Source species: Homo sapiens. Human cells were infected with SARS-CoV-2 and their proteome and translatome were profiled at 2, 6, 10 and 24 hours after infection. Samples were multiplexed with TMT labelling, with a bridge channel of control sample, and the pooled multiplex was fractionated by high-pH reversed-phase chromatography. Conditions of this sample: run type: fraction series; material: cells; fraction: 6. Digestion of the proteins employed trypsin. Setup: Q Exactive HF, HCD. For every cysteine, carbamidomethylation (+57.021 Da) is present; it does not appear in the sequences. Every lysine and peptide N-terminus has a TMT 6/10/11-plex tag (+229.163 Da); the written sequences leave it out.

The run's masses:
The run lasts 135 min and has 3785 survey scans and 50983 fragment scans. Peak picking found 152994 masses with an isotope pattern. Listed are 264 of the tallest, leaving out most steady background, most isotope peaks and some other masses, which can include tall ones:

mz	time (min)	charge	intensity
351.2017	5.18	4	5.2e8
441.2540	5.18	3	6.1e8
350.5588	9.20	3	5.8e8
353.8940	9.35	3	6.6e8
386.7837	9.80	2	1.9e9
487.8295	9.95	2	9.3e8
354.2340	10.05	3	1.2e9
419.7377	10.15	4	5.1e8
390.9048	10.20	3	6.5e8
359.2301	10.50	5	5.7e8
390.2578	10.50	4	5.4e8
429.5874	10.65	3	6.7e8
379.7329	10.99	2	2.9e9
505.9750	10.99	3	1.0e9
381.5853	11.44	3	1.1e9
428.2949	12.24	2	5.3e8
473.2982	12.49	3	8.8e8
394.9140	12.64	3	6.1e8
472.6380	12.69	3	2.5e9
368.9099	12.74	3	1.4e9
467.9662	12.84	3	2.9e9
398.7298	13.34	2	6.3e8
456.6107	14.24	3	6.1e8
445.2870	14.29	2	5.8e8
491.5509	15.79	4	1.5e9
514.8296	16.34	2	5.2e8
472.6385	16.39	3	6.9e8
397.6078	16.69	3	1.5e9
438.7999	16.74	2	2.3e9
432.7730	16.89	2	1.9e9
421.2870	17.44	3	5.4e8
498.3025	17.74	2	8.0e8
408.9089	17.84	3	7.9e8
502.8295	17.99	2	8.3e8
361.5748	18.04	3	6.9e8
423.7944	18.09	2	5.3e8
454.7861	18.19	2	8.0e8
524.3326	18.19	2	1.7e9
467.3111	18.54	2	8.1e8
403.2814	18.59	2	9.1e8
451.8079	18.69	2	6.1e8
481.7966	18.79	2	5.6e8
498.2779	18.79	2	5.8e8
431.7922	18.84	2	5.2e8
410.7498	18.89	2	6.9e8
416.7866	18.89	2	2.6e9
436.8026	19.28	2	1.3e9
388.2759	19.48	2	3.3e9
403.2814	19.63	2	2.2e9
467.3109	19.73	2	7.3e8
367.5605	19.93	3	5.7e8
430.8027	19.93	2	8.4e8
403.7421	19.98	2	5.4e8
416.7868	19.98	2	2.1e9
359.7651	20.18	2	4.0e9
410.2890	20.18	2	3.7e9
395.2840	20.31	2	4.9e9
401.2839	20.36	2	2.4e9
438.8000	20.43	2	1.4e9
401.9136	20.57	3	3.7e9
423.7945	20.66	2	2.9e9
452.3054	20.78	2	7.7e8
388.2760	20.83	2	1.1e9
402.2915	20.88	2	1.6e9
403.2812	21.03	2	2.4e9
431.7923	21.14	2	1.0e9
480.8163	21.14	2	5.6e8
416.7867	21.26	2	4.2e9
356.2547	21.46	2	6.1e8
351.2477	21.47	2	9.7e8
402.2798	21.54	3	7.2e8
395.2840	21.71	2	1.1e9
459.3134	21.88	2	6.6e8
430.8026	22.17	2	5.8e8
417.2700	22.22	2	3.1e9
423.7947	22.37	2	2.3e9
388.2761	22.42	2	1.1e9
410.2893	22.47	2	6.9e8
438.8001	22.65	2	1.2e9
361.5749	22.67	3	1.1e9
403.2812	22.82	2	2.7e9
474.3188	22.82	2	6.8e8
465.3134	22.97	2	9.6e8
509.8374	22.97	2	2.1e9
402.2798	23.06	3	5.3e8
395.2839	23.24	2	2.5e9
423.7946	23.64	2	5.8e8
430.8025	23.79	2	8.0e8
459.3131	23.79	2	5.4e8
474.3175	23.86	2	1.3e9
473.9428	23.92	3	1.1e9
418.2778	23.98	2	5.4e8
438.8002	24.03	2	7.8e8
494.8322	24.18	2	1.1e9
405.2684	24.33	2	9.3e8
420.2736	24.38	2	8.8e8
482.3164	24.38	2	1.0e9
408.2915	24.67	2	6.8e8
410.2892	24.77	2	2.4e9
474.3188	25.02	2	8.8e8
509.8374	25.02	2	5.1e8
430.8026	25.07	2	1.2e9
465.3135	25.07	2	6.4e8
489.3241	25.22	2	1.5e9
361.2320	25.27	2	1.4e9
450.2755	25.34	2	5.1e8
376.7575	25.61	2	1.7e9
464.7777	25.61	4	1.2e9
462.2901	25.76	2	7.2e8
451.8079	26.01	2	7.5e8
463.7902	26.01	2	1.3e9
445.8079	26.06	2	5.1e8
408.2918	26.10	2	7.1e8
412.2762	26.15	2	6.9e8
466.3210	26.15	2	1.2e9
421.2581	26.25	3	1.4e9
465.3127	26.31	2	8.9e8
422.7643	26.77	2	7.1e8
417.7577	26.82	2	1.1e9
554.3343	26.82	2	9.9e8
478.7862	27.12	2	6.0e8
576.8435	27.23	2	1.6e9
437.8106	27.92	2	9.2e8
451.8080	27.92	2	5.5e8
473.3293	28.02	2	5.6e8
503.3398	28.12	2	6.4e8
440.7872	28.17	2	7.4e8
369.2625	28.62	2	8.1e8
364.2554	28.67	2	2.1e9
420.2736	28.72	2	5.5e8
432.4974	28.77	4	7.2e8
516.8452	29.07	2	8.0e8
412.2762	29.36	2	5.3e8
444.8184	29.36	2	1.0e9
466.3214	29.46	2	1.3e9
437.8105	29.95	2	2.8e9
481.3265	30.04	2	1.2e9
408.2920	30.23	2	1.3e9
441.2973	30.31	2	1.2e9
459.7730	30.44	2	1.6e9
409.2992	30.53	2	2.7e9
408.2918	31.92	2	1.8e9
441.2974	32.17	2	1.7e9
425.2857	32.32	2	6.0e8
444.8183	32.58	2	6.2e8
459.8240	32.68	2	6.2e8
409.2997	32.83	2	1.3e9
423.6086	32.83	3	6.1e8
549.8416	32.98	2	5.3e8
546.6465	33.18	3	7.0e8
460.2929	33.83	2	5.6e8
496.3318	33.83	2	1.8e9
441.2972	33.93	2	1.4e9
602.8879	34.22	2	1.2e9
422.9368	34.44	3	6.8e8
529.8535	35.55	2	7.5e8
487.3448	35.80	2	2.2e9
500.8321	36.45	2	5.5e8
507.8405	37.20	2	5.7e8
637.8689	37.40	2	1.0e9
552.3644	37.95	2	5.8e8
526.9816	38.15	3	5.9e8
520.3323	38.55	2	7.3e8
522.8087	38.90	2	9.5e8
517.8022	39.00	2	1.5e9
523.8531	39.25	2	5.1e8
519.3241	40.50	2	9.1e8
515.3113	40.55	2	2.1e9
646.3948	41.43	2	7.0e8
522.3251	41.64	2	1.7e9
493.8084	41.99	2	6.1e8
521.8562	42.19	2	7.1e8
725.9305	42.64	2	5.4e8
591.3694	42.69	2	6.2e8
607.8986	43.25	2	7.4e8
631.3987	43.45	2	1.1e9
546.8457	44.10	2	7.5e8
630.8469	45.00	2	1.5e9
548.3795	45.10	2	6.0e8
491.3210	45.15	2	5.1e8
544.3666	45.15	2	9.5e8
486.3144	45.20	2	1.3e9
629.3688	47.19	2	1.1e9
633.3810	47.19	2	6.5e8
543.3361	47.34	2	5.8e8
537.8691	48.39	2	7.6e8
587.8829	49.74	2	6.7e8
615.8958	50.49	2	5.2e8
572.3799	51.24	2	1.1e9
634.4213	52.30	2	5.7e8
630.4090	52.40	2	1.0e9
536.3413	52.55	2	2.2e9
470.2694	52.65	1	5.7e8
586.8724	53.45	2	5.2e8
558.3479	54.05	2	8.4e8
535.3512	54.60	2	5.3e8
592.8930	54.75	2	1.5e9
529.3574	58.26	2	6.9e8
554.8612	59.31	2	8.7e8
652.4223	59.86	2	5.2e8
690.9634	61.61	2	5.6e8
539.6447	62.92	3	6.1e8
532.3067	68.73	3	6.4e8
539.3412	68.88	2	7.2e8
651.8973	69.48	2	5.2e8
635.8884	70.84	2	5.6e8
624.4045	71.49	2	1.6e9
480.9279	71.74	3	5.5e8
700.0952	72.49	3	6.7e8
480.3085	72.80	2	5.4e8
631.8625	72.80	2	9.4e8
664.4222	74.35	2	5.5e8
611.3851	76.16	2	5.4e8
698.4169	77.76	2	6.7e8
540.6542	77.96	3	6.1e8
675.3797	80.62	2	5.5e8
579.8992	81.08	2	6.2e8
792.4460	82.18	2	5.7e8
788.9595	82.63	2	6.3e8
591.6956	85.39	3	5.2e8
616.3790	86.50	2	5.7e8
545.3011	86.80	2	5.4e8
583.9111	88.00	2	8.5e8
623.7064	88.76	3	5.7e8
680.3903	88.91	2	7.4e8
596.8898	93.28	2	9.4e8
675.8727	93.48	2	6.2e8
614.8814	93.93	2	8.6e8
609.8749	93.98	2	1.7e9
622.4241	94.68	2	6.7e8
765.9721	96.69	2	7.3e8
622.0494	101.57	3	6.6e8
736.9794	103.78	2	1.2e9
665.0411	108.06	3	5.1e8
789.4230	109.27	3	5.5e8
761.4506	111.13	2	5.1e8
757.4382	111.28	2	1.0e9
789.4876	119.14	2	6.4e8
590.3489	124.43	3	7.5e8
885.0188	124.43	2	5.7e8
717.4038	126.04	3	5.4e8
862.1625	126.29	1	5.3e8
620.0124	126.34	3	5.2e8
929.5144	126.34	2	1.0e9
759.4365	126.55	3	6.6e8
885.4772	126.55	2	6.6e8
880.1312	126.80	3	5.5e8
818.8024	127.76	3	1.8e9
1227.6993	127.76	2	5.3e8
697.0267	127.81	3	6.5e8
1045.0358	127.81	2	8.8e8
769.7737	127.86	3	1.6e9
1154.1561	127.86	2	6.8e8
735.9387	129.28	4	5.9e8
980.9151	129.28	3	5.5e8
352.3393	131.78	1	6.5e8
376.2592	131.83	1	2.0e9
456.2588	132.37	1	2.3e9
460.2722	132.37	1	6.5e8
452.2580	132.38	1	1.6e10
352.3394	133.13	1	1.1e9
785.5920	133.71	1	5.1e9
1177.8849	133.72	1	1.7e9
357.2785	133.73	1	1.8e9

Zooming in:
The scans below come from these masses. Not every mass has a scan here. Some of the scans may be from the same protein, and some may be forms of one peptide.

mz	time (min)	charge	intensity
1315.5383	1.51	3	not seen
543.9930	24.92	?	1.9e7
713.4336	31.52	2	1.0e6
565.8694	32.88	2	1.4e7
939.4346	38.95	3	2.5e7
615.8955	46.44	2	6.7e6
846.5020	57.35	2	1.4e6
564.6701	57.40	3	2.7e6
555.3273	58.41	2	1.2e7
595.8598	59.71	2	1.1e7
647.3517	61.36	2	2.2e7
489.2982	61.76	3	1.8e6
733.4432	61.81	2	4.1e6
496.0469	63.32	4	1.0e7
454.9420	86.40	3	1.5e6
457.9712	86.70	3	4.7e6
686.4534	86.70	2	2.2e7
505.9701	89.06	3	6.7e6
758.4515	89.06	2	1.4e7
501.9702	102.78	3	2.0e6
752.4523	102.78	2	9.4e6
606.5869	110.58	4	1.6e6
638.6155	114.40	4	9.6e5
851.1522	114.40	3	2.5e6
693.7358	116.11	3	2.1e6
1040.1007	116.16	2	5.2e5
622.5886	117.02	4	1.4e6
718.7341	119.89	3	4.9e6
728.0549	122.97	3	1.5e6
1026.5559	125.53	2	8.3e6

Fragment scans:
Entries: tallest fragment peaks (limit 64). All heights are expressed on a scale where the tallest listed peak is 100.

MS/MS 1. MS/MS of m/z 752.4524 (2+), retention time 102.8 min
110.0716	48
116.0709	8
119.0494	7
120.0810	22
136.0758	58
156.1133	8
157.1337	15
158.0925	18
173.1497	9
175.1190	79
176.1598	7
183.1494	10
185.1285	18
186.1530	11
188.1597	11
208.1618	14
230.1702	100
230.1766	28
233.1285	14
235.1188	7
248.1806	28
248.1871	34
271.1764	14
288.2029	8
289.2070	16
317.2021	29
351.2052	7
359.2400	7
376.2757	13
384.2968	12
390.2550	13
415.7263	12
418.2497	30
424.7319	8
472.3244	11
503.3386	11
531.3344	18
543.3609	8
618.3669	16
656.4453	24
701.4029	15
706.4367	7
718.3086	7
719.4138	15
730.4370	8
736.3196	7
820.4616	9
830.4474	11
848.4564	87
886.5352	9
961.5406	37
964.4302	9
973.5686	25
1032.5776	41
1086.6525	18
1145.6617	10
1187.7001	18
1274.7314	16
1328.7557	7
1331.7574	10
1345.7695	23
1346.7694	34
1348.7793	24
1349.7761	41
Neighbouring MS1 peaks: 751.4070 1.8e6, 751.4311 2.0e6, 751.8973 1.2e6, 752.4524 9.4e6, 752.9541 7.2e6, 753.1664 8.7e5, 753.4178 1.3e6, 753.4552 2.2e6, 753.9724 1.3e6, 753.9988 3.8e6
Matched peaks:
175.1190,y1 +R
288.2029,y2 +L
359.2400,y3 +A
472.3244,y4 +L
543.3609,y5 +A
656.4453,y6 +L
886.5352,y8 +TE
973.5686,y9 +S
1086.6525,y10 +I
1187.7001,y11 +T
317.2021,b1 +S
418.2497,b2 +T
531.3344,b3 +I
618.3669,b4 +S
719.4138,b5 +T
848.4564,b6 +E
961.5406,b7 +L
1032.5776,b8 +A
1145.6617,b9 +L
158.0925,y1-NH3
271.1764,y2-NH3
701.4029,b5-H2O
830.4474,b6-H2O
289.2070,a1
390.2550,a2
503.3386,a3
820.4616,a6
157.1337,internal-LA-CO
185.1285,internal-LA
230.1702,whole tag
Peptide call: STISTELALALR
Estimated confidence: 99%

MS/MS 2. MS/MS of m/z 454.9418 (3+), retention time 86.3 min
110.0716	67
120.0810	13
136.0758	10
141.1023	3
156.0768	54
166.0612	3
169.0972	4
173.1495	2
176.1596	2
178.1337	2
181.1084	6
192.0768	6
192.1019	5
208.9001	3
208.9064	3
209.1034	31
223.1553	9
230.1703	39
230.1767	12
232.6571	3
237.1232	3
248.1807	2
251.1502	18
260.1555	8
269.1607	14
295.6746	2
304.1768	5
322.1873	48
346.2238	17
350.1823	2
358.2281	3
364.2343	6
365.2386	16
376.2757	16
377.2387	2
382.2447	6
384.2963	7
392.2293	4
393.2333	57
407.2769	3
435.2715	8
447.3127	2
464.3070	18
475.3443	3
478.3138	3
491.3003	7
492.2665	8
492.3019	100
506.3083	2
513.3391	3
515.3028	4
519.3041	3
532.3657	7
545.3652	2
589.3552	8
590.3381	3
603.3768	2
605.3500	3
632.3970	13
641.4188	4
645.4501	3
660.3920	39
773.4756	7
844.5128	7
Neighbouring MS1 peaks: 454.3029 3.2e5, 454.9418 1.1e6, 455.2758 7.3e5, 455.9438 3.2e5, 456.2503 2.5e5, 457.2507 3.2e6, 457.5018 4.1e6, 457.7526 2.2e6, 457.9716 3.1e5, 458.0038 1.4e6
Matched peaks:
156.0768,y1 +H
269.1607,y2 +I
382.2447,y3 +L
519.3041,y4 +H
260.1555,y4^2
590.3381,y5 +A
295.6746,y5^2
393.2333,b1 +Y
492.3019,b2 +V
589.3552,b3 +P
660.3920,b4 +A
773.4756,b5 +I
844.5128,b6 +A
251.1502,y2-H2O
364.2343,y3-H2O
365.2386,a1
464.3070,a2
632.3970,a4
141.1023,internal-PA-CO
169.0972,internal-PA
181.1084,internal-AH-CO
209.1034,internal-AH
322.1873,internal-IAH
435.2715,internal-IAHL
110.0716,imm(H)
136.0758,imm(Y)
230.1703,whole tag
Peptide call: YVPAIAHLIH
Estimated confidence: 99%

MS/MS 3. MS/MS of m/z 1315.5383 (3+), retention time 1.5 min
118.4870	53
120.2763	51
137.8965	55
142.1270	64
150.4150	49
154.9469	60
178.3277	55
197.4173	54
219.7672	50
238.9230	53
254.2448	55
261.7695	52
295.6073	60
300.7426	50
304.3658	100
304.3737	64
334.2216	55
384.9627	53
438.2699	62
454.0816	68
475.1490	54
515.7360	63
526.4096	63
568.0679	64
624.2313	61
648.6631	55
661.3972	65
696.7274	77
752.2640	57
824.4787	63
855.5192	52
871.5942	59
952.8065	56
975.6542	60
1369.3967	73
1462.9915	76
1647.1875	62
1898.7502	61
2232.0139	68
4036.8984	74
Matched peaks: none
Peptide call: none found

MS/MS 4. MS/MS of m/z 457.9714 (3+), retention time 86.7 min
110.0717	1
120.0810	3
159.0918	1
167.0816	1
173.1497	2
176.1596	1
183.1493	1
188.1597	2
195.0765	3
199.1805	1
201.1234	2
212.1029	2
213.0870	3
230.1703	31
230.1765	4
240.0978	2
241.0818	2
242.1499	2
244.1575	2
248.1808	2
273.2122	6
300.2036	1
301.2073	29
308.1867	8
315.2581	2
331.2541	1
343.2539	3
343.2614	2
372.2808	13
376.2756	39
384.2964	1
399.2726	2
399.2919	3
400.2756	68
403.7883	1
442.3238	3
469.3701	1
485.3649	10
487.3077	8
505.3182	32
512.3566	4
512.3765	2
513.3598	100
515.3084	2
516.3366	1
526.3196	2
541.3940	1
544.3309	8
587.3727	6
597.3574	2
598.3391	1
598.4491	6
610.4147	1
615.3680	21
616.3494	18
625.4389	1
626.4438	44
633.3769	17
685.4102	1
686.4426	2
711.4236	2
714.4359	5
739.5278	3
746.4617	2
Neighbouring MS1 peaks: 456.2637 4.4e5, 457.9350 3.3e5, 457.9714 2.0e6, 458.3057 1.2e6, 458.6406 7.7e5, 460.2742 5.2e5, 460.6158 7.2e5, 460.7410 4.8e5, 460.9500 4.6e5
Matched peaks:
376.2756,y1 +K
505.3182,y2 +E
633.3769,y3 +Q
746.4617,y4 +L
301.2073,b1 +A
400.2756,b2 +V
513.3598,b3 +L
626.4438,b4 +L
739.5278,b5 +L
487.3077,y2-H2O
244.1575,y2-H2O^2
615.3680,y3-H2O
616.3494,y3-NH3
308.1867,y3-H2O^2
273.2122,a1
372.2808,a2
485.3649,a3
598.4491,a4
242.1499,internal-LQ
230.1703,whole tag
Peptide call: AVLLLQEK
Estimated confidence: 99%

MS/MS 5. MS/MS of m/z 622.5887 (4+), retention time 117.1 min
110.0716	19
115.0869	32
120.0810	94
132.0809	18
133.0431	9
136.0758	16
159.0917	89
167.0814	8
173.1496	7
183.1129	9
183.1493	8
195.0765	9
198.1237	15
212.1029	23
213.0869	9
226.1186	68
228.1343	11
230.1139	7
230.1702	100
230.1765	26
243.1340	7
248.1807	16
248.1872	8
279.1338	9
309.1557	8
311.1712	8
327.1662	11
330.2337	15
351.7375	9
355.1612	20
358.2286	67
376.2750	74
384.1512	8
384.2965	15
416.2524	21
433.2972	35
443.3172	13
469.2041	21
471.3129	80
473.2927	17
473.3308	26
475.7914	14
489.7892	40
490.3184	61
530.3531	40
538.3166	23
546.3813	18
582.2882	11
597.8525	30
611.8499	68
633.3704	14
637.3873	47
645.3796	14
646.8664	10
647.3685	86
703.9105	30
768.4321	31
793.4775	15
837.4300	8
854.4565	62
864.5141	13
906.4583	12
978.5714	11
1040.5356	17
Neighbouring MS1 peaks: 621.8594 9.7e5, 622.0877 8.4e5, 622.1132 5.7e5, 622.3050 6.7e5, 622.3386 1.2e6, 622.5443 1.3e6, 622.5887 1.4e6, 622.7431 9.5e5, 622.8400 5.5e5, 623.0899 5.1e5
Matched peaks:
376.2750,y1 +K
490.3184,y2 +N
637.3873,y3 +F
793.4775,y5 +GV
864.5141,y6 +A
358.2286,b1 +Q
471.3129,b2 +L
854.4565,b6
1040.5356,b7 +W
473.2927,y2-NH3
837.4300,b6-NH3
330.2337,a1
443.3172,a2
228.1343,internal-AGV
355.1612,internal-PQE
384.1512,internal-PNGD
469.2041,internal-PQEN
582.2882,internal-PQENI
120.0810,imm(F)
159.0917,imm(W)
230.1702,whole tag
Peptide call: QLPNGDWPQENIAGVFNK as its M+2 isotope
Estimated confidence: 99%

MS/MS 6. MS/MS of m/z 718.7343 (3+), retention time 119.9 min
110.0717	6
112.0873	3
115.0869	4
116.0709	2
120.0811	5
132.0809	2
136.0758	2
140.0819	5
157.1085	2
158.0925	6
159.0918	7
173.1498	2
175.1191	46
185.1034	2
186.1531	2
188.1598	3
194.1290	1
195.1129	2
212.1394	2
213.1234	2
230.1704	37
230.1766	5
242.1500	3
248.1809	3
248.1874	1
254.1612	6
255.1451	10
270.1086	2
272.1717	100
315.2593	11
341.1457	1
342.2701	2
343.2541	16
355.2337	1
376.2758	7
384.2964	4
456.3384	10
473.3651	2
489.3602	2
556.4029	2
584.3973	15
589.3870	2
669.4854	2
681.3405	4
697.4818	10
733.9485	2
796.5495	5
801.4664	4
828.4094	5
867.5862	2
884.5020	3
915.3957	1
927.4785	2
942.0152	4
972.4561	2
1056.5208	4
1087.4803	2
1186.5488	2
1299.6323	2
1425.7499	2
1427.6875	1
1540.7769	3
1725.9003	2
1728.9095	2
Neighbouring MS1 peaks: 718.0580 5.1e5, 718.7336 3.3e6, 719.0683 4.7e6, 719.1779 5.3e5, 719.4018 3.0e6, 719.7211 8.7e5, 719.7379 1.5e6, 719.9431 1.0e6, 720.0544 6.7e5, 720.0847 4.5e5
Matched peaks:
175.1191,y1 +R
272.1717,y2 +P
343.2541,b1 +I
456.3384,b2 +L
584.3973,b3 +Q
697.4818,b4 +L
796.5495,b5 +V
867.5862,b6 +A
733.9485,b12^2
884.5020,b14^2 +WD
942.0152,b15^2 +D
157.1085,y1-H2O
158.0925,y1-NH3
254.1612,y2-H2O
255.1451,y2-NH3
315.2593,a1
556.4029,a3
669.4854,a4
242.1500,internal-LQ
355.2337,internal-LQL
112.0873,imm(R-NH3)
159.0918,imm(W)
230.1704,whole tag
Peptide call: ILQLVATGAVRDWDDPR
Estimated confidence: 99%

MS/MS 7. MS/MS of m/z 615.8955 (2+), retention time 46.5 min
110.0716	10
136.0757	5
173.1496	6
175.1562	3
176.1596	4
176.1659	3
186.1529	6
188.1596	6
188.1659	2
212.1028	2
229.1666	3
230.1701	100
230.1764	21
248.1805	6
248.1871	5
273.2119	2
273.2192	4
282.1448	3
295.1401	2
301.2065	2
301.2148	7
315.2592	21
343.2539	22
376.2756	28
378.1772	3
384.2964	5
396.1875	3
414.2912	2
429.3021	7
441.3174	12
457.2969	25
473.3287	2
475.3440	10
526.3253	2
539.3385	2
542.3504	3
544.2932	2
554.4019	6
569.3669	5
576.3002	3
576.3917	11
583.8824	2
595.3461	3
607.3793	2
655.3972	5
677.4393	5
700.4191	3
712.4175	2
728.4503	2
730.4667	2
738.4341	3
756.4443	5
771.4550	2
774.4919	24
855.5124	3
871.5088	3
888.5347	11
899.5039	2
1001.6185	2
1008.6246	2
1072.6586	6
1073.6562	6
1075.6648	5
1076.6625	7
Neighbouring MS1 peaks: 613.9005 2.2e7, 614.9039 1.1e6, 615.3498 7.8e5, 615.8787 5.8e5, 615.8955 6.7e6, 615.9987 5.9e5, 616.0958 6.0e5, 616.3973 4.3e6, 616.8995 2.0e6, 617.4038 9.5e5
Matched peaks:
376.2756,y1 +K
475.3440,y2 +V
576.3917,y3 +T
677.4393,y4 +T
774.4919,y5 +P
888.5347,y6 +N
343.2539,b1 +I
457.2969,b2 +N
655.3972,b4 +PT
756.4443,b5 +T
855.5124,b6 +V
871.5088,y6-NH3
738.4341,b5-H2O
315.2592,a1
429.3021,a2
728.4503,a5
607.3793,precursor-NH3^2
230.1701,whole tag
Peptide call: INPTTVK
Estimated confidence: 99%

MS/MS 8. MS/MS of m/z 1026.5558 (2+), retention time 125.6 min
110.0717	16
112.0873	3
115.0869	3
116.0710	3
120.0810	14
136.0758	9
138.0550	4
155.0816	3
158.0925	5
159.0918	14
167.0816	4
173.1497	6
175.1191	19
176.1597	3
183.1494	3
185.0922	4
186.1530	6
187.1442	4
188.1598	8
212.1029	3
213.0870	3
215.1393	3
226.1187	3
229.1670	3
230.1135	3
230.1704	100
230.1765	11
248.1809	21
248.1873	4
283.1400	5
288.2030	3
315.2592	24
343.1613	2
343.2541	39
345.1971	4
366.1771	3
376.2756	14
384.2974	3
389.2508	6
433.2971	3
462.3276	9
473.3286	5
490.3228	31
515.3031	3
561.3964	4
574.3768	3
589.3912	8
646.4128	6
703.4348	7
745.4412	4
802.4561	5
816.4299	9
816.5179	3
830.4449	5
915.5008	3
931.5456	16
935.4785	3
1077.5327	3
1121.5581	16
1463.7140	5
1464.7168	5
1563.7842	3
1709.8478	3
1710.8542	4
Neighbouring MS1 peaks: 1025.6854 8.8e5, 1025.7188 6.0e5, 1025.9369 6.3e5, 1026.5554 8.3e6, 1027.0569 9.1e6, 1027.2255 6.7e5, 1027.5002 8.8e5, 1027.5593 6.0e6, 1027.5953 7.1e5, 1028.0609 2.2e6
Matched peaks:
175.1191,y1 +R
288.2030,y2 +L
389.2508,y3 +T
935.4785,y8
1121.5581,y9 +W
1463.7140,y13
1709.8478,y15 +FV
343.2541,b1 +L
490.3228,b2 +F
589.3912,b3 +V
646.4128,b4 +G
703.4348,b5 +G
816.5179,b6 +L
931.5456,b7 +D
158.0925,y1-NH3
830.4449,y7-H2O
315.2592,a1
462.3276,a2
561.3964,a3
187.1442,internal-TL-CO
212.1029,internal-TQ-H2O
215.1393,internal-TL
230.1135,internal-TQ
343.1613,internal-GGLD
112.0873,imm(R-NH3)
120.0810,imm(F)
159.0918,imm(W)
230.1704,whole tag
1464.7168,y13 iso1
1710.8542,y15 iso1
Peptide call: LFVGGLDWSTTQETLR
Estimated confidence: 99%

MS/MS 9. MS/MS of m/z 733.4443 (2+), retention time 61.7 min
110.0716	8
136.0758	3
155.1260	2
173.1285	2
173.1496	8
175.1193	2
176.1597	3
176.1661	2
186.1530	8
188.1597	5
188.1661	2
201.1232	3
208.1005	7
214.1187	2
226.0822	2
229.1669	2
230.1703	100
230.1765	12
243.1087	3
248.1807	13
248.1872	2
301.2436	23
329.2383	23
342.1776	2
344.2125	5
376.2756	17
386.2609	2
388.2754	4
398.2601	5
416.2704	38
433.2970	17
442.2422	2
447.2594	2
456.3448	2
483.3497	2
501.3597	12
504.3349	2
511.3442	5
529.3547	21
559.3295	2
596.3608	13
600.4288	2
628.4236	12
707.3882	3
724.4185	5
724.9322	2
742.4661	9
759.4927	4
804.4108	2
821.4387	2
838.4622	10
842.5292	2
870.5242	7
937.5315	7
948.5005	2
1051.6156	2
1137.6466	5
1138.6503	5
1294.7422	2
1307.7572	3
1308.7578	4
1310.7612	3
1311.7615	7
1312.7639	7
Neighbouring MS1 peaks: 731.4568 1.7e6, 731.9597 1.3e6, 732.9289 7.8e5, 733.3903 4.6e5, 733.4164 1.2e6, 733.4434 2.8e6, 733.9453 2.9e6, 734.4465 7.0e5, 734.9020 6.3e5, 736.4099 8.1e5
Matched peaks:
376.2756,y1 +K
433.2970,y2 +G
596.3608,y3 +Y
724.4185,y4 +Q
838.4622,y5 +N
937.5315,y6 +V
1137.6466,y8 +SI
329.2383,b1 +V
416.2704,b2 +S
529.3547,b3 +I
628.4236,b4 +V
742.4661,b5 +N
870.5242,b6 +Q
707.3882,y4-NH3
821.4387,y5-NH3
398.2601,b2-H2O
511.3442,b3-H2O
301.2436,a1
388.2754,a2
501.3597,a3
600.4288,a4
842.5292,a6
724.9322,precursor-NH3^2
173.1285,internal-SI-CO
201.1232,internal-SI
214.1187,internal-VN
243.1087,internal-NQ
342.1776,internal-VNQ
136.0758,imm(Y)
230.1703,whole tag
1138.6503,y8 iso1
Peptide call: VSIVNQYGK
Estimated confidence: 99%

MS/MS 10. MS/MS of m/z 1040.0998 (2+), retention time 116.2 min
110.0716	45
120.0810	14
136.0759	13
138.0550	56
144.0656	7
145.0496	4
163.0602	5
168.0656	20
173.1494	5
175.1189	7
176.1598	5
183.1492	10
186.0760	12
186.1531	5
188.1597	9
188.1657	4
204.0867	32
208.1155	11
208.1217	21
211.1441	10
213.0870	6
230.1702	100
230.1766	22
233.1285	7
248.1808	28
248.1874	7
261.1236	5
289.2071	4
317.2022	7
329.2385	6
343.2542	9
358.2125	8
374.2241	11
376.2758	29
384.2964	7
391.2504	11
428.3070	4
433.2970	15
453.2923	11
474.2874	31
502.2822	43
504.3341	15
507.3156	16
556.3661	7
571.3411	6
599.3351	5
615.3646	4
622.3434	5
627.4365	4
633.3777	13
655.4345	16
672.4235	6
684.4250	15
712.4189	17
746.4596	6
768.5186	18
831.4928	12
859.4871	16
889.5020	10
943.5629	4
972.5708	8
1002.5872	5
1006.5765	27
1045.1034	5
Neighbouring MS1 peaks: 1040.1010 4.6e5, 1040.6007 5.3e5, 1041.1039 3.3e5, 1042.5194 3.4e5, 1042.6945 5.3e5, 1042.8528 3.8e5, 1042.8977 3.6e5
Matched peaks:
376.2758,y1 +K
433.2970,y2 +G
504.3341,y3 +A
633.3777,y4 +E
746.4596,y5 +I
1006.5765,y7 +PY
317.2022,b1 +S
374.2241,b2 +G
502.2822,b3 +Q
599.3351,b4 +P
712.4189,b5 +L
859.4871,b6 +F
972.5708,b7 +L
615.3646,y4-H2O
289.2071,a1
474.2874,a3
571.3411,a4
684.4250,a5
831.4928,a6
358.2125,internal-PLF
120.0810,imm(F)
136.0759,imm(Y)
230.1702,whole tag
Peptide call: SGQPLFLTPYIEAGK
Estimated confidence: 99%

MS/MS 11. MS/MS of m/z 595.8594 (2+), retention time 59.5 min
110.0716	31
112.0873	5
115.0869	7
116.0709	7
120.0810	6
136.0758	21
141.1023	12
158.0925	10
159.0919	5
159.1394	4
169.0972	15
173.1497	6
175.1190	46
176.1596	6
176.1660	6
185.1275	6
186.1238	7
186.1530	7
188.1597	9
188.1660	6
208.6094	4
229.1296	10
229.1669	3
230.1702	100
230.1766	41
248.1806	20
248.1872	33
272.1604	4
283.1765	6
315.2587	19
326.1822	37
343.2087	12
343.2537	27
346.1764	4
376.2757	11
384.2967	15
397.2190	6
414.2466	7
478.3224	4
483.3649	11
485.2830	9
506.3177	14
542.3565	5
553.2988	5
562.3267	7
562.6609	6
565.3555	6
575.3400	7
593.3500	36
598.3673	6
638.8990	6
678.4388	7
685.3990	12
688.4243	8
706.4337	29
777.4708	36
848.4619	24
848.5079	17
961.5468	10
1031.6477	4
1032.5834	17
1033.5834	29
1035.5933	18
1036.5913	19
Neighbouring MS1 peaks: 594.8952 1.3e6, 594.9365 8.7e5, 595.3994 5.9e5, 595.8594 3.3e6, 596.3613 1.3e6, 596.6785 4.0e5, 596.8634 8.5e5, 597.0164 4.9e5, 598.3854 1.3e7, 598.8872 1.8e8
Matched peaks:
175.1190,y1 +R
343.2087,y3 +PA
414.2466,y4 +A
485.2830,y5 +A
598.3673,y6 +I
685.3990,y7 +S
848.4619,y8 +Y
343.2537,b1 +L
506.3177,b2 +Y
593.3500,b3 +S
706.4337,b4 +I
777.4708,b5 +A
848.5079,b6 +A
158.0925,y1-NH3
229.1296,y2-NH3
326.1822,y3-NH3
397.2190,y4-NH3
575.3400,b3-H2O
688.4243,b4-H2O
315.2587,a1
478.3224,a2
565.3555,a3
678.4388,a4
141.1023,internal-AP-CO
169.0972,internal-AP
185.1275,internal-IA
272.1604,internal-SIA
112.0873,imm(R-NH3)
136.0758,imm(Y)
230.1702,whole tag
Peptide call: LYSIAAPAR
Estimated confidence: 99%

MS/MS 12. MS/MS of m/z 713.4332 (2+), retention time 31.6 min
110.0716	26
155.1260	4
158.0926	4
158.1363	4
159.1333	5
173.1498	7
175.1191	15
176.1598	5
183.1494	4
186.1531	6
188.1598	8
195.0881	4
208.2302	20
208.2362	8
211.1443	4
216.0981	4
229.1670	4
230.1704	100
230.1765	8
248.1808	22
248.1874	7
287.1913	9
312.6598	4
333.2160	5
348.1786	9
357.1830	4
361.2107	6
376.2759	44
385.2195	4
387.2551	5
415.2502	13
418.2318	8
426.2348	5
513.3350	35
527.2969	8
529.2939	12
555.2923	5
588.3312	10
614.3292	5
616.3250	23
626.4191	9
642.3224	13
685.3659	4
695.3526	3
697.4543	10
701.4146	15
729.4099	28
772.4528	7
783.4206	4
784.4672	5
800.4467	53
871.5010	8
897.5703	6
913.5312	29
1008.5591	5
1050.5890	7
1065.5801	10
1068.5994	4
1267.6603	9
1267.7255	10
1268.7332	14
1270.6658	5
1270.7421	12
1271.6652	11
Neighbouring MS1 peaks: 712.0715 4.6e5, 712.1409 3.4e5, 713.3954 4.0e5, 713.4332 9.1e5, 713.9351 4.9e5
Matched peaks:
376.2759,y1 +K
513.3350,y2 +H
626.4191,y3 +L
697.4543,y4 +A
897.5703,y6 +SL
287.1913,b1 +G
415.2502,b2 +Q
529.2939,b3 +N
616.3250,b4 +S
729.4099,b5 +L
800.4467,b6 +A
913.5312,b7 +L
1050.5890,b8 +H
783.4206,b6-NH3
387.2551,a2
588.3312,a4
701.4146,a5
772.4528,a6
110.0716,imm(H)
230.1704,whole tag
Peptide call: GQNSLALHK
Estimated confidence: 99%

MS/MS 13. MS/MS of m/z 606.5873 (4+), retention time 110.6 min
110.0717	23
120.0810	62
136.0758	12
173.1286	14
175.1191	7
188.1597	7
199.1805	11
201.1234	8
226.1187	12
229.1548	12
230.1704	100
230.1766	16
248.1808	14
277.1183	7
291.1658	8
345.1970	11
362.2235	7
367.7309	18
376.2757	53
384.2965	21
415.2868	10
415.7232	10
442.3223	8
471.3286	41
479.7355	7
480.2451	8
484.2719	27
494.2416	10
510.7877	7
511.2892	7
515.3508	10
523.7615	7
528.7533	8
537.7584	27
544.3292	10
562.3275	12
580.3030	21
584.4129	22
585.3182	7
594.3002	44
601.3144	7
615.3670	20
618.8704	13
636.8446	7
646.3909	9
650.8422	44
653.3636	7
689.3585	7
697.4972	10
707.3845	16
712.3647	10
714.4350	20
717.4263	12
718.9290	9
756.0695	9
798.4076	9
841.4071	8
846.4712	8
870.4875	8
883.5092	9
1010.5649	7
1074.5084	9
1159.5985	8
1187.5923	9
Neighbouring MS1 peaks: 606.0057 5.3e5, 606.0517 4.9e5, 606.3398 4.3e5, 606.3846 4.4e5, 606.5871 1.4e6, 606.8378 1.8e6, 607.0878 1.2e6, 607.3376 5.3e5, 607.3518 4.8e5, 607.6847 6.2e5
Matched peaks:
376.2757,y1 +K
367.7309,y4^2 +AMR
1010.5649,y6 +FE
562.3275,y7^2 +L
618.8704,y8^2 +L
718.9290,y10^2 +SL
345.1970,b1 +D
494.2416,b6^2
1074.5084,b7 +S
537.7584,b7^2
1187.5923,b8 +L
594.3002,b8^2
650.8422,b9^2 +L
707.3845,b10^2 +L
515.3508,y2-NH3
646.3909,y3-NH3
717.4263,y4-NH3
846.4712,y5-NH3
484.2719,b2-NH3
291.1658,b3-NH3^2
712.3647,b4-NH3
841.4071,b5-NH3
528.7533,b7-H2O^2
1159.5985,a8
173.1286,internal-SL-CO
201.1234,internal-SL
277.1183,internal-FE
120.0810,imm(F)
230.1704,whole tag
Peptide call: DRPMEESLLLFEAMRK
Estimated confidence: 99%

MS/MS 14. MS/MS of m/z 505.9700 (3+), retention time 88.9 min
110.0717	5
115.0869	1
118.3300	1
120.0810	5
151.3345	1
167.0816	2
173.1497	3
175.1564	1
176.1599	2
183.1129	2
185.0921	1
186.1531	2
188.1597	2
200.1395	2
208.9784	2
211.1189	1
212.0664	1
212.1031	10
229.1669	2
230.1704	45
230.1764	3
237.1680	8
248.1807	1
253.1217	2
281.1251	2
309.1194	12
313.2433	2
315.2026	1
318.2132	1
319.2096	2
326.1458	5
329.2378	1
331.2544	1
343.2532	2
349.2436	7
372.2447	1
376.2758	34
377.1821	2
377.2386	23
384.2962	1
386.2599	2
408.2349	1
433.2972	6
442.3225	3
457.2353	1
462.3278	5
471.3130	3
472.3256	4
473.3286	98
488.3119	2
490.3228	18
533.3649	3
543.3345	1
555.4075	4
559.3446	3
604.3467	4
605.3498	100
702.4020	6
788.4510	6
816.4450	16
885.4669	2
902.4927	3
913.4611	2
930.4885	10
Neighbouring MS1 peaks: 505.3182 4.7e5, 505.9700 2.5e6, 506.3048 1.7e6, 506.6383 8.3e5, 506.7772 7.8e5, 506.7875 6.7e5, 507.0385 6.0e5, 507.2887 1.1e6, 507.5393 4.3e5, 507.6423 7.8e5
Matched peaks:
376.2758,y1 +K
473.3286,y2 +P
237.1680,y2^2
377.2386,b1 +F
490.3228,b2 +L
605.3498,b3 +D
702.4020,b4 +P
816.4450,b5 +N
930.4885,b6 +N
913.4611,b6-NH3
349.2436,a1
462.3278,a2
788.4510,a5
902.4927,a6
212.1031,internal-PN
326.1458,internal-PNN
120.0810,imm(F)
230.1704,whole tag
Peptide call: FLDPNNIPK
Estimated confidence: 99%

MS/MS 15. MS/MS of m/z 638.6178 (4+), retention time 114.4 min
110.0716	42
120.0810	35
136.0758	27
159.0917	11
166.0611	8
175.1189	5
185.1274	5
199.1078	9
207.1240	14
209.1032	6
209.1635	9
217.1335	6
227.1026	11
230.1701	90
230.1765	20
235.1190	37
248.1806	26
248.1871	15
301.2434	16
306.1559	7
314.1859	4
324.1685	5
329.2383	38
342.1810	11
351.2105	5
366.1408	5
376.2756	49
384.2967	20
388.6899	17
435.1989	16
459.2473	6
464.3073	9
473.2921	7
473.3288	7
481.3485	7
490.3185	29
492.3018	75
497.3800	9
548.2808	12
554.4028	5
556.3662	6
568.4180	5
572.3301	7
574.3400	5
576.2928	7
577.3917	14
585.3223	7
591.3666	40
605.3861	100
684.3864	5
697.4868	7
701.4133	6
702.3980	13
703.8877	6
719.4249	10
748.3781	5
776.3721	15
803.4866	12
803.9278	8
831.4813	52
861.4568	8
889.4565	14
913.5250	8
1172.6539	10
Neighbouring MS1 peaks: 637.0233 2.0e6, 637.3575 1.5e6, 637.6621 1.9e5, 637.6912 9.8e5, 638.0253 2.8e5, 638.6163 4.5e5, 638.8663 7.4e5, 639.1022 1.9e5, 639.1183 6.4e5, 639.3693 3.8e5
Matched peaks:
376.2756,y1 +K
490.3185,y2 +N
591.3666,y3 +T
719.4249,y4 +Q
329.2383,b1 +V
492.3018,b2 +Y
605.3861,b3 +L
831.4813,b5 +PE
1172.6539,b8 +PPF
703.8877,b10^2 +PH
803.9278,b12^2 +AE
574.3400,y3-NH3
701.4133,y4-H2O
702.3980,y4-NH3
351.2105,y4-H2O^2
301.2434,a1
464.3073,a2
577.3917,a3
803.4866,a5
199.1078,internal-PE-CO
207.1240,internal-PH-CO
209.1032,internal-HA
227.1026,internal-PE
235.1190,internal-PH
306.1559,internal-PHA
342.1810,internal-PPF
435.1989,internal-PHAE
548.2808,internal-PHAEL
576.2928,internal-PPFPH
110.0716,imm(H)
120.0810,imm(F)
136.0758,imm(Y)
230.1701,whole tag
Peptide call: VYLPEPPFPHAELIQTNK
Estimated confidence: 90%

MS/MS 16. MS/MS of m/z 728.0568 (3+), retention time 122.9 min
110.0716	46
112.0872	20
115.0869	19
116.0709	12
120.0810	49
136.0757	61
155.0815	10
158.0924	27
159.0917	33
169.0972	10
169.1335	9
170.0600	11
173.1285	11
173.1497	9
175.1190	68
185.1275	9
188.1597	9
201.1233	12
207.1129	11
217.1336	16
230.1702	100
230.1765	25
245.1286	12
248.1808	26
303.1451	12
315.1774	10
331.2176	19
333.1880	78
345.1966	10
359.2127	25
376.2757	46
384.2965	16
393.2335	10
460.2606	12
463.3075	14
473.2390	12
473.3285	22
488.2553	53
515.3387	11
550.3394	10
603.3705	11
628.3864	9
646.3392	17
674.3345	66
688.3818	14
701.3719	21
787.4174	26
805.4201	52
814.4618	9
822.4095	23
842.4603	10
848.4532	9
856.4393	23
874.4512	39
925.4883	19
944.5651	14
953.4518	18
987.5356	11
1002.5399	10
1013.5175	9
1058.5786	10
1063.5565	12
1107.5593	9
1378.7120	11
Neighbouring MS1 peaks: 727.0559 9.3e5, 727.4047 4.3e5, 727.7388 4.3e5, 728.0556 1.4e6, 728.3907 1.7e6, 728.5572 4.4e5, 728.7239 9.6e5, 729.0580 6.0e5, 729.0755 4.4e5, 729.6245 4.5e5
Matched peaks:
175.1190,y1 +R
333.1880,y3 +AS
805.4201,y7
359.2127,b1 +E
488.2553,b2 +E
674.3345,b3 +W
787.4174,b4 +I
874.4512,b5 +S
987.5356,b6 +L
1058.5786,b7 +A
925.4883,b13^2
158.0924,y1-NH3
315.1774,y3-H2O
1107.5593,y9-NH3
1378.7120,y12-NH3
856.4393,b5-H2O
331.2176,a1
460.2606,a2
646.3392,a3
173.1285,internal-IS-CO
185.1275,internal-LA
201.1233,internal-IS
217.1336,internal-PF-CO
245.1286,internal-PF
473.2390,internal-PFLD
112.0872,imm(R-NH3)
120.0810,imm(F)
136.0757,imm(Y)
159.0917,imm(W)
230.1702,whole tag
Peptide call: EEWISLAYRPFLDASR
Estimated confidence: 99%

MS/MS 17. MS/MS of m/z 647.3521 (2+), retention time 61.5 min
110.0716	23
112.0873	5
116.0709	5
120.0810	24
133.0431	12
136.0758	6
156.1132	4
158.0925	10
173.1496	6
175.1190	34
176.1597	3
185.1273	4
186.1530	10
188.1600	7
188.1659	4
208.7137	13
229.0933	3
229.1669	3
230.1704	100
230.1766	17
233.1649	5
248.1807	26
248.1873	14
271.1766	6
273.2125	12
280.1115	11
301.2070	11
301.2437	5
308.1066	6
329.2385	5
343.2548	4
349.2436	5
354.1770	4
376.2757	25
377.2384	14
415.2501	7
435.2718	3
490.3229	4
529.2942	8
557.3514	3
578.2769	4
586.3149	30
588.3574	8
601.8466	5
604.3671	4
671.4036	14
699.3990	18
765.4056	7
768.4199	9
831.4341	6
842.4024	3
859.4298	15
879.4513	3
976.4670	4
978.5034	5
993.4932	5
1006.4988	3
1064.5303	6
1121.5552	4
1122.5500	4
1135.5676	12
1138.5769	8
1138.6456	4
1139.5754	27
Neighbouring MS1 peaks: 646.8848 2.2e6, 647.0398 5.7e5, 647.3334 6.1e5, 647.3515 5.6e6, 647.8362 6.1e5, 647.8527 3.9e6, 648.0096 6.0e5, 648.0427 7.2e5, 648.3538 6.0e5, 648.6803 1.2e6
Matched peaks:
175.1190,y1 +R
435.2718,y3 +FL
765.4056,y6 +GIC
879.4513,y7 +N
993.4932,y8 +N
301.2070,b1 +A
415.2501,b2 +N
529.2942,b3 +N
586.3149,b4 +G
699.3990,b5 +I
859.4298,b6 +C
1006.4988,b7 +F
158.0925,y1-NH3
271.1766,y2-NH3
578.2769,y4-NH3
976.4670,y8-NH3
842.4024,b6-NH3
273.2125,a1
671.4036,a5
831.4341,a6
978.5034,a7
112.0873,imm(R-NH3)
120.0810,imm(F)
133.0431,imm(C(cam))
230.1704,whole tag
Peptide call: ANNGICFLR
Estimated confidence: 99%

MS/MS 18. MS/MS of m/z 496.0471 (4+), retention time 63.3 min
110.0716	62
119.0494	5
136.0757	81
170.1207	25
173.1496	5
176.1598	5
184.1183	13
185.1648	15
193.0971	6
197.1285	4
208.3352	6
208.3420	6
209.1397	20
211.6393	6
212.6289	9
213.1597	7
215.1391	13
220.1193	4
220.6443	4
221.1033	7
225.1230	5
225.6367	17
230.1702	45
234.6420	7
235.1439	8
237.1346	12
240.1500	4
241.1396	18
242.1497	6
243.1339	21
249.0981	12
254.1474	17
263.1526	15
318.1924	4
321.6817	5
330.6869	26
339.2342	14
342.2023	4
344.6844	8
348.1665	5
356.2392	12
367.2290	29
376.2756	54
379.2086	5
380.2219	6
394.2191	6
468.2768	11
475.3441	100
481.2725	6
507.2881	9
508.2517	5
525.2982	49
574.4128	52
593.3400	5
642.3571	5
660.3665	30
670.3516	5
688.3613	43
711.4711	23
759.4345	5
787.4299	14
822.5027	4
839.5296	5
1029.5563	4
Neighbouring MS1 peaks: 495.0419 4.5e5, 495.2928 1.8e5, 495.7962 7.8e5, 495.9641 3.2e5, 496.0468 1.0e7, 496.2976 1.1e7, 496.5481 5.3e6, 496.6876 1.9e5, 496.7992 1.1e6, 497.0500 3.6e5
Matched peaks:
376.2756,y1 +K
475.3441,y2 +V
574.4128,y3 +V
711.4711,y4 +H
356.2392,y4^2
839.5296,y5 +Q
367.2290,b1 +H
184.1183,b1^2
468.2768,b2 +T
234.6420,b2^2
525.2982,b3 +G
263.1526,b3^2
688.3613,b4 +Y
344.6844,b4^2
787.4299,b5 +V
394.2191,b5^2
1029.5563,b7 +IE
822.5027,y5-NH3
225.6367,b2-H2O^2
507.2881,b3-H2O
254.1474,b3-H2O^2
670.3516,b4-H2O
339.2342,a1
660.3665,a4
759.4345,a5
185.1648,internal-VI-CO
209.1397,internal-HV-CO
213.1597,internal-VI
215.1391,internal-IE-CO
225.1230,internal-IE-H2O
237.1346,internal-HV
242.1497,internal-LQ
243.1339,internal-IE
342.2023,internal-VIE
379.2086,internal-LQH
508.2517,internal-ELQH
110.0716,imm(H)
136.0757,imm(Y)
230.1702,whole tag
Peptide call: HTGYVIELQHVVK
Estimated confidence: 99%

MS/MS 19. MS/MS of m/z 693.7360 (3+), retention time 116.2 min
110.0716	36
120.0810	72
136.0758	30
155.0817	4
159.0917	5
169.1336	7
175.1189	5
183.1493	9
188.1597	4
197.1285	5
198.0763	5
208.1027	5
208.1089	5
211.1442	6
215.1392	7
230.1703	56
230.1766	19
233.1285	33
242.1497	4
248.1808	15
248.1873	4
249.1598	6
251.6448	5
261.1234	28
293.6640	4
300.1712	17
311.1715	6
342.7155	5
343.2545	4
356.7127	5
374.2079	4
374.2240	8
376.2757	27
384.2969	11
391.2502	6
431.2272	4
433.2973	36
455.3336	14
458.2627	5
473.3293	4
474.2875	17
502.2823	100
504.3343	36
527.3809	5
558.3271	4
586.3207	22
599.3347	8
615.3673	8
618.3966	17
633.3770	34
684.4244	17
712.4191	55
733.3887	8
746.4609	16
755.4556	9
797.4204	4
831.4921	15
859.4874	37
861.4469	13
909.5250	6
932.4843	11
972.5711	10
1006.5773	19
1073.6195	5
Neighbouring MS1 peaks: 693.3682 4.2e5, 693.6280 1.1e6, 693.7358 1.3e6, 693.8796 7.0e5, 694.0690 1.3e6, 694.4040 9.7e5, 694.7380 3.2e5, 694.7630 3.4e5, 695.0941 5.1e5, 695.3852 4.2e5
The same neutral mass as scan 10, in a different charge state and at about the same time. Shared peaks include that scan's b6, b7, y1, y2, y3, y4, y5 and y7.
Matched peaks:
376.2757,y1 +K
433.2973,y2 +G
504.3343,y3 +A
633.3770,y4 +E
746.4609,y5 +I
909.5250,y6 +Y
1006.5773,y7 +P
374.2240,b2 +SG
502.2823,b3 +Q
599.3347,b4 +P
712.4191,b5 +L
859.4874,b6 +F
972.5711,b7 +L
1073.6195,b8 +T
615.3673,y4-H2O
474.2875,a3
684.4244,a5
831.4921,a6
183.1493,internal-PL-CO
197.1285,internal-LT-H2O
211.1442,internal-PL
215.1392,internal-LT
233.1285,internal-PY-CO
261.1234,internal-PY
374.2079,internal-PYI
120.0810,imm(F)
136.0758,imm(Y)
230.1703,whole tag
Peptide call: SGQPLFLTPYIEAGK
Estimated confidence: 99%

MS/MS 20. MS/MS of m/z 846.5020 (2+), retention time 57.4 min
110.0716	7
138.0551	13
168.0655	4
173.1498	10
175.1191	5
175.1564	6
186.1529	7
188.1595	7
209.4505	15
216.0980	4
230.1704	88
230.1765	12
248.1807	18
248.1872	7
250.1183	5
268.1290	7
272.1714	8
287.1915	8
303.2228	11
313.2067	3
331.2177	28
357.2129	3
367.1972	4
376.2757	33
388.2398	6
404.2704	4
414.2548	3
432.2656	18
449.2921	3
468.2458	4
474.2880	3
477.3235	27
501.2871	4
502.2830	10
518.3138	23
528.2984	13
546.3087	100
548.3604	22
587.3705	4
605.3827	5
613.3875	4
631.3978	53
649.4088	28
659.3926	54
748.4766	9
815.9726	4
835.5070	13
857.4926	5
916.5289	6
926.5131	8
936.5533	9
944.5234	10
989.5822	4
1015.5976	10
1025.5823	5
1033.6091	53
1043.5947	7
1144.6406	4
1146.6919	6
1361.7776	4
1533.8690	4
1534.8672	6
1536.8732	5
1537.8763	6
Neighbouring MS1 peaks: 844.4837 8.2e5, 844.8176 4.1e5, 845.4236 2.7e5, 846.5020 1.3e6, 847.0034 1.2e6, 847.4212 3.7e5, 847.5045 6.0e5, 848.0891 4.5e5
Matched peaks:
376.2757,y1 +K
477.3235,y2 +T
548.3604,y3 +A
649.4088,y4 +T
748.4766,y5 +V
835.5070,y6 +S
936.5533,y7 +T
1033.6091,y8 +P
1146.6919,y9 +L
1361.7776,y11 +TN
331.2177,b1 +T
432.2656,b2 +T
546.3087,b3 +N
659.3926,b4 +L
857.4926,b6 +PT
944.5234,b7 +S
1043.5947,b8 +V
1144.6406,b9 +T
631.3978,y4-H2O
1015.5976,y8-H2O
414.2548,b2-H2O
528.2984,b3-H2O
926.5131,b7-H2O
1025.5823,b8-H2O
303.2228,a1
404.2704,a2
518.3138,a3
916.5289,a7
216.0980,internal-TN
230.1704,whole tag
Peptide call: TTNLPTSVTATK
Estimated confidence: 99%

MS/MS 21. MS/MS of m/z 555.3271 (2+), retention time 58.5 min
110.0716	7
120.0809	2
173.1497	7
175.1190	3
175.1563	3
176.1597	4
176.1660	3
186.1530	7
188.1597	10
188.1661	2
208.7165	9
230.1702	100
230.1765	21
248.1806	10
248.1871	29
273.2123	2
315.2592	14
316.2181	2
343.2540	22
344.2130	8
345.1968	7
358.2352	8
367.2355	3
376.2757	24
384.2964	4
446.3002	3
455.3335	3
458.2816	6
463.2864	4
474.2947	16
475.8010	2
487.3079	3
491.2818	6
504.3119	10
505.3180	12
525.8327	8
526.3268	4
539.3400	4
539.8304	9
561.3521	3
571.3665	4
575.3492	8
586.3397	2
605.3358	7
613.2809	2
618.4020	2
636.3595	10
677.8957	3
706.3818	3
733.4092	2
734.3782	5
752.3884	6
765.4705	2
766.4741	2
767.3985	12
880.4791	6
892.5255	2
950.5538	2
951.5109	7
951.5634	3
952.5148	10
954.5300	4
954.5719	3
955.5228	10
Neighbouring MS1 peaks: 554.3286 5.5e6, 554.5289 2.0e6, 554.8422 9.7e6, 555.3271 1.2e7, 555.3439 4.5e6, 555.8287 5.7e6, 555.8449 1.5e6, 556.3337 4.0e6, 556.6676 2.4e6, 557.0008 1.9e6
Matched peaks: none
Peptide call: no peptide assigned

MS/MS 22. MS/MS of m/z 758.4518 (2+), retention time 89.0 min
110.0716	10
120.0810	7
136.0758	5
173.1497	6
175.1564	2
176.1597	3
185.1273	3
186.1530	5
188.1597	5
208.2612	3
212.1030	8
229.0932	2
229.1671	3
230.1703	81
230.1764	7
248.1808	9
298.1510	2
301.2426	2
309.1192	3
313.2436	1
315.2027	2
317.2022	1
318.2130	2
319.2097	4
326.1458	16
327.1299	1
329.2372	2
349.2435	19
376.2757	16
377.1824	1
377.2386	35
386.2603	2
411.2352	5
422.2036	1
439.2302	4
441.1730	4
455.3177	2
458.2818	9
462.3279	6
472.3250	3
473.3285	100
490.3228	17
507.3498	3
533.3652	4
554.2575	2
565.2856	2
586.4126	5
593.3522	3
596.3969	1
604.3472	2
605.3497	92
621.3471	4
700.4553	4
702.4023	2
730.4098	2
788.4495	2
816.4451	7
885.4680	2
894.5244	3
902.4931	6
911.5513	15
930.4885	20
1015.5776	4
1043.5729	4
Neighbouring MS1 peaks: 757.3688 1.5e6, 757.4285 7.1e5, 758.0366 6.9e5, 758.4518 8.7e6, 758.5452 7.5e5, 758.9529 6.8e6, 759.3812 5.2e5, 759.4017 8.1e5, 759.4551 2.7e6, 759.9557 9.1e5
Same neutral mass as scan 14, at another charge and at about the same time. The peaks in common include that scan's b1, b2, b3, b4, b5, b6, y1 and y2.
Matched peaks:
376.2757,y1 +K
473.3285,y2 +P
586.4126,y3 +I
700.4553,y4 +N
911.5513,y6 +PN
377.2386,b1 +F
490.3228,b2 +L
605.3497,b3 +D
702.4023,b4 +P
816.4451,b5 +N
930.4885,b6 +N
1043.5729,b7 +I
455.3177,y2-H2O
894.5244,y6-NH3
349.2435,a1
462.3279,a2
788.4495,a5
902.4931,a6
1015.5776,a7
212.1030,internal-PN
229.0932,internal-NN
326.1458,internal-PNN
327.1299,internal-DPN
439.2302,internal-PNNI
441.1730,internal-DPNN
120.0810,imm(F)
230.1703,whole tag
Peptide call: FLDPNNIPK
Estimated confidence: 99%

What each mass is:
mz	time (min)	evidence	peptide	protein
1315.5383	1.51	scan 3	unknown	-
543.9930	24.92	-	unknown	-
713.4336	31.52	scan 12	GQNSLALHK	RALA
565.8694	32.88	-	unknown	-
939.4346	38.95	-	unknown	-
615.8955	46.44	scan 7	INPTTVK	AKAP9
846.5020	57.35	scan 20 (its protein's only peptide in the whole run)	TTNLPTSVTATK	PPP4R3B (rests on one peptide)
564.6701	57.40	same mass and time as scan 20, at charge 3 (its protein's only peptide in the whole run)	TTNLPTSVTATK	PPP4R3B (rests on one peptide)
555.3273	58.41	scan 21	unknown	-
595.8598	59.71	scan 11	LYSIAAPAR	ABHD12
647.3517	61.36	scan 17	ANNGICFLR	QARS1
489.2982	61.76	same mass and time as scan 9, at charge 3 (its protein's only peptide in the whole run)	VSIVNQYGK	REXO4 (rests on one peptide)
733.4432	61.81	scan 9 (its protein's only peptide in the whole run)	VSIVNQYGK	REXO4 (rests on one peptide)
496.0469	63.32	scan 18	HTGYVIELQHVVK	QARS1
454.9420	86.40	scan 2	YVPAIAHLIH	CPVL
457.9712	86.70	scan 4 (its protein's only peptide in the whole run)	AVLLLQEK	LSS (rests on one peptide)
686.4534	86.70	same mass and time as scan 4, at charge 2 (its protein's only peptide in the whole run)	AVLLLQEK	LSS (rests on one peptide)
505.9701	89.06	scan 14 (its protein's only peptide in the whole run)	FLDPNNIPK	ALG8 (rests on one peptide)
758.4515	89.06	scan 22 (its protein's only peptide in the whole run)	FLDPNNIPK	ALG8 (rests on one peptide)
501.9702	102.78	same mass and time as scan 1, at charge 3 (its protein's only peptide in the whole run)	STISTELALALR	NUBP2 (rests on one peptide)
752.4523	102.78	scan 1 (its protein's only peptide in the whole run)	STISTELALALR	NUBP2 (rests on one peptide)
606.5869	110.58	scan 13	DRPMEESLLLFEAMRK	QARS1
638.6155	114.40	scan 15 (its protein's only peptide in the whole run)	VYLPEPPFPHAELIQTNK	INTS9 (rests on one peptide)
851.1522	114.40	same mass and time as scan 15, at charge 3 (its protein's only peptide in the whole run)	VYLPEPPFPHAELIQTNK	INTS9 (rests on one peptide)
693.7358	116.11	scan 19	SGQPLFLTPYIEAGK	CPVL
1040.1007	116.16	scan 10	SGQPLFLTPYIEAGK	CPVL
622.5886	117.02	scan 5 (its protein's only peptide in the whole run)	QLPNGDWPQENIAGVFNK as its M+2 isotope	LSS (rests on one peptide)
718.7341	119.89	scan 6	ILQLVATGAVRDWDDPR	QARS1
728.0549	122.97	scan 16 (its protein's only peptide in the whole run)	EEWISLAYRPFLDASR	ALG9 (rests on one peptide)
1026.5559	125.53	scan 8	LFVGGLDWSTTQETLR	DAZAP1

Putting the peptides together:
- Scans 2, 10 and 19: 2 peptides of Probable serine carboxypeptidase CPVL (CPVL, Q9H3G5). These scans cover residues 39-53 and 209-218 of its 476 residues.
- Scans 4 and 5: 2 peptides of Lanosterol synthase (LSS, P48449). These scans cover residues 463-470 and 681-698 of its 732 residues.
- Scans 6, 13, 17 and 18: 4 peptides of Glutamine--tRNA ligase (QARS1, P47897). These scans cover residues 293-301, 377-392, 499-515 and 640-652 of its 775 residues.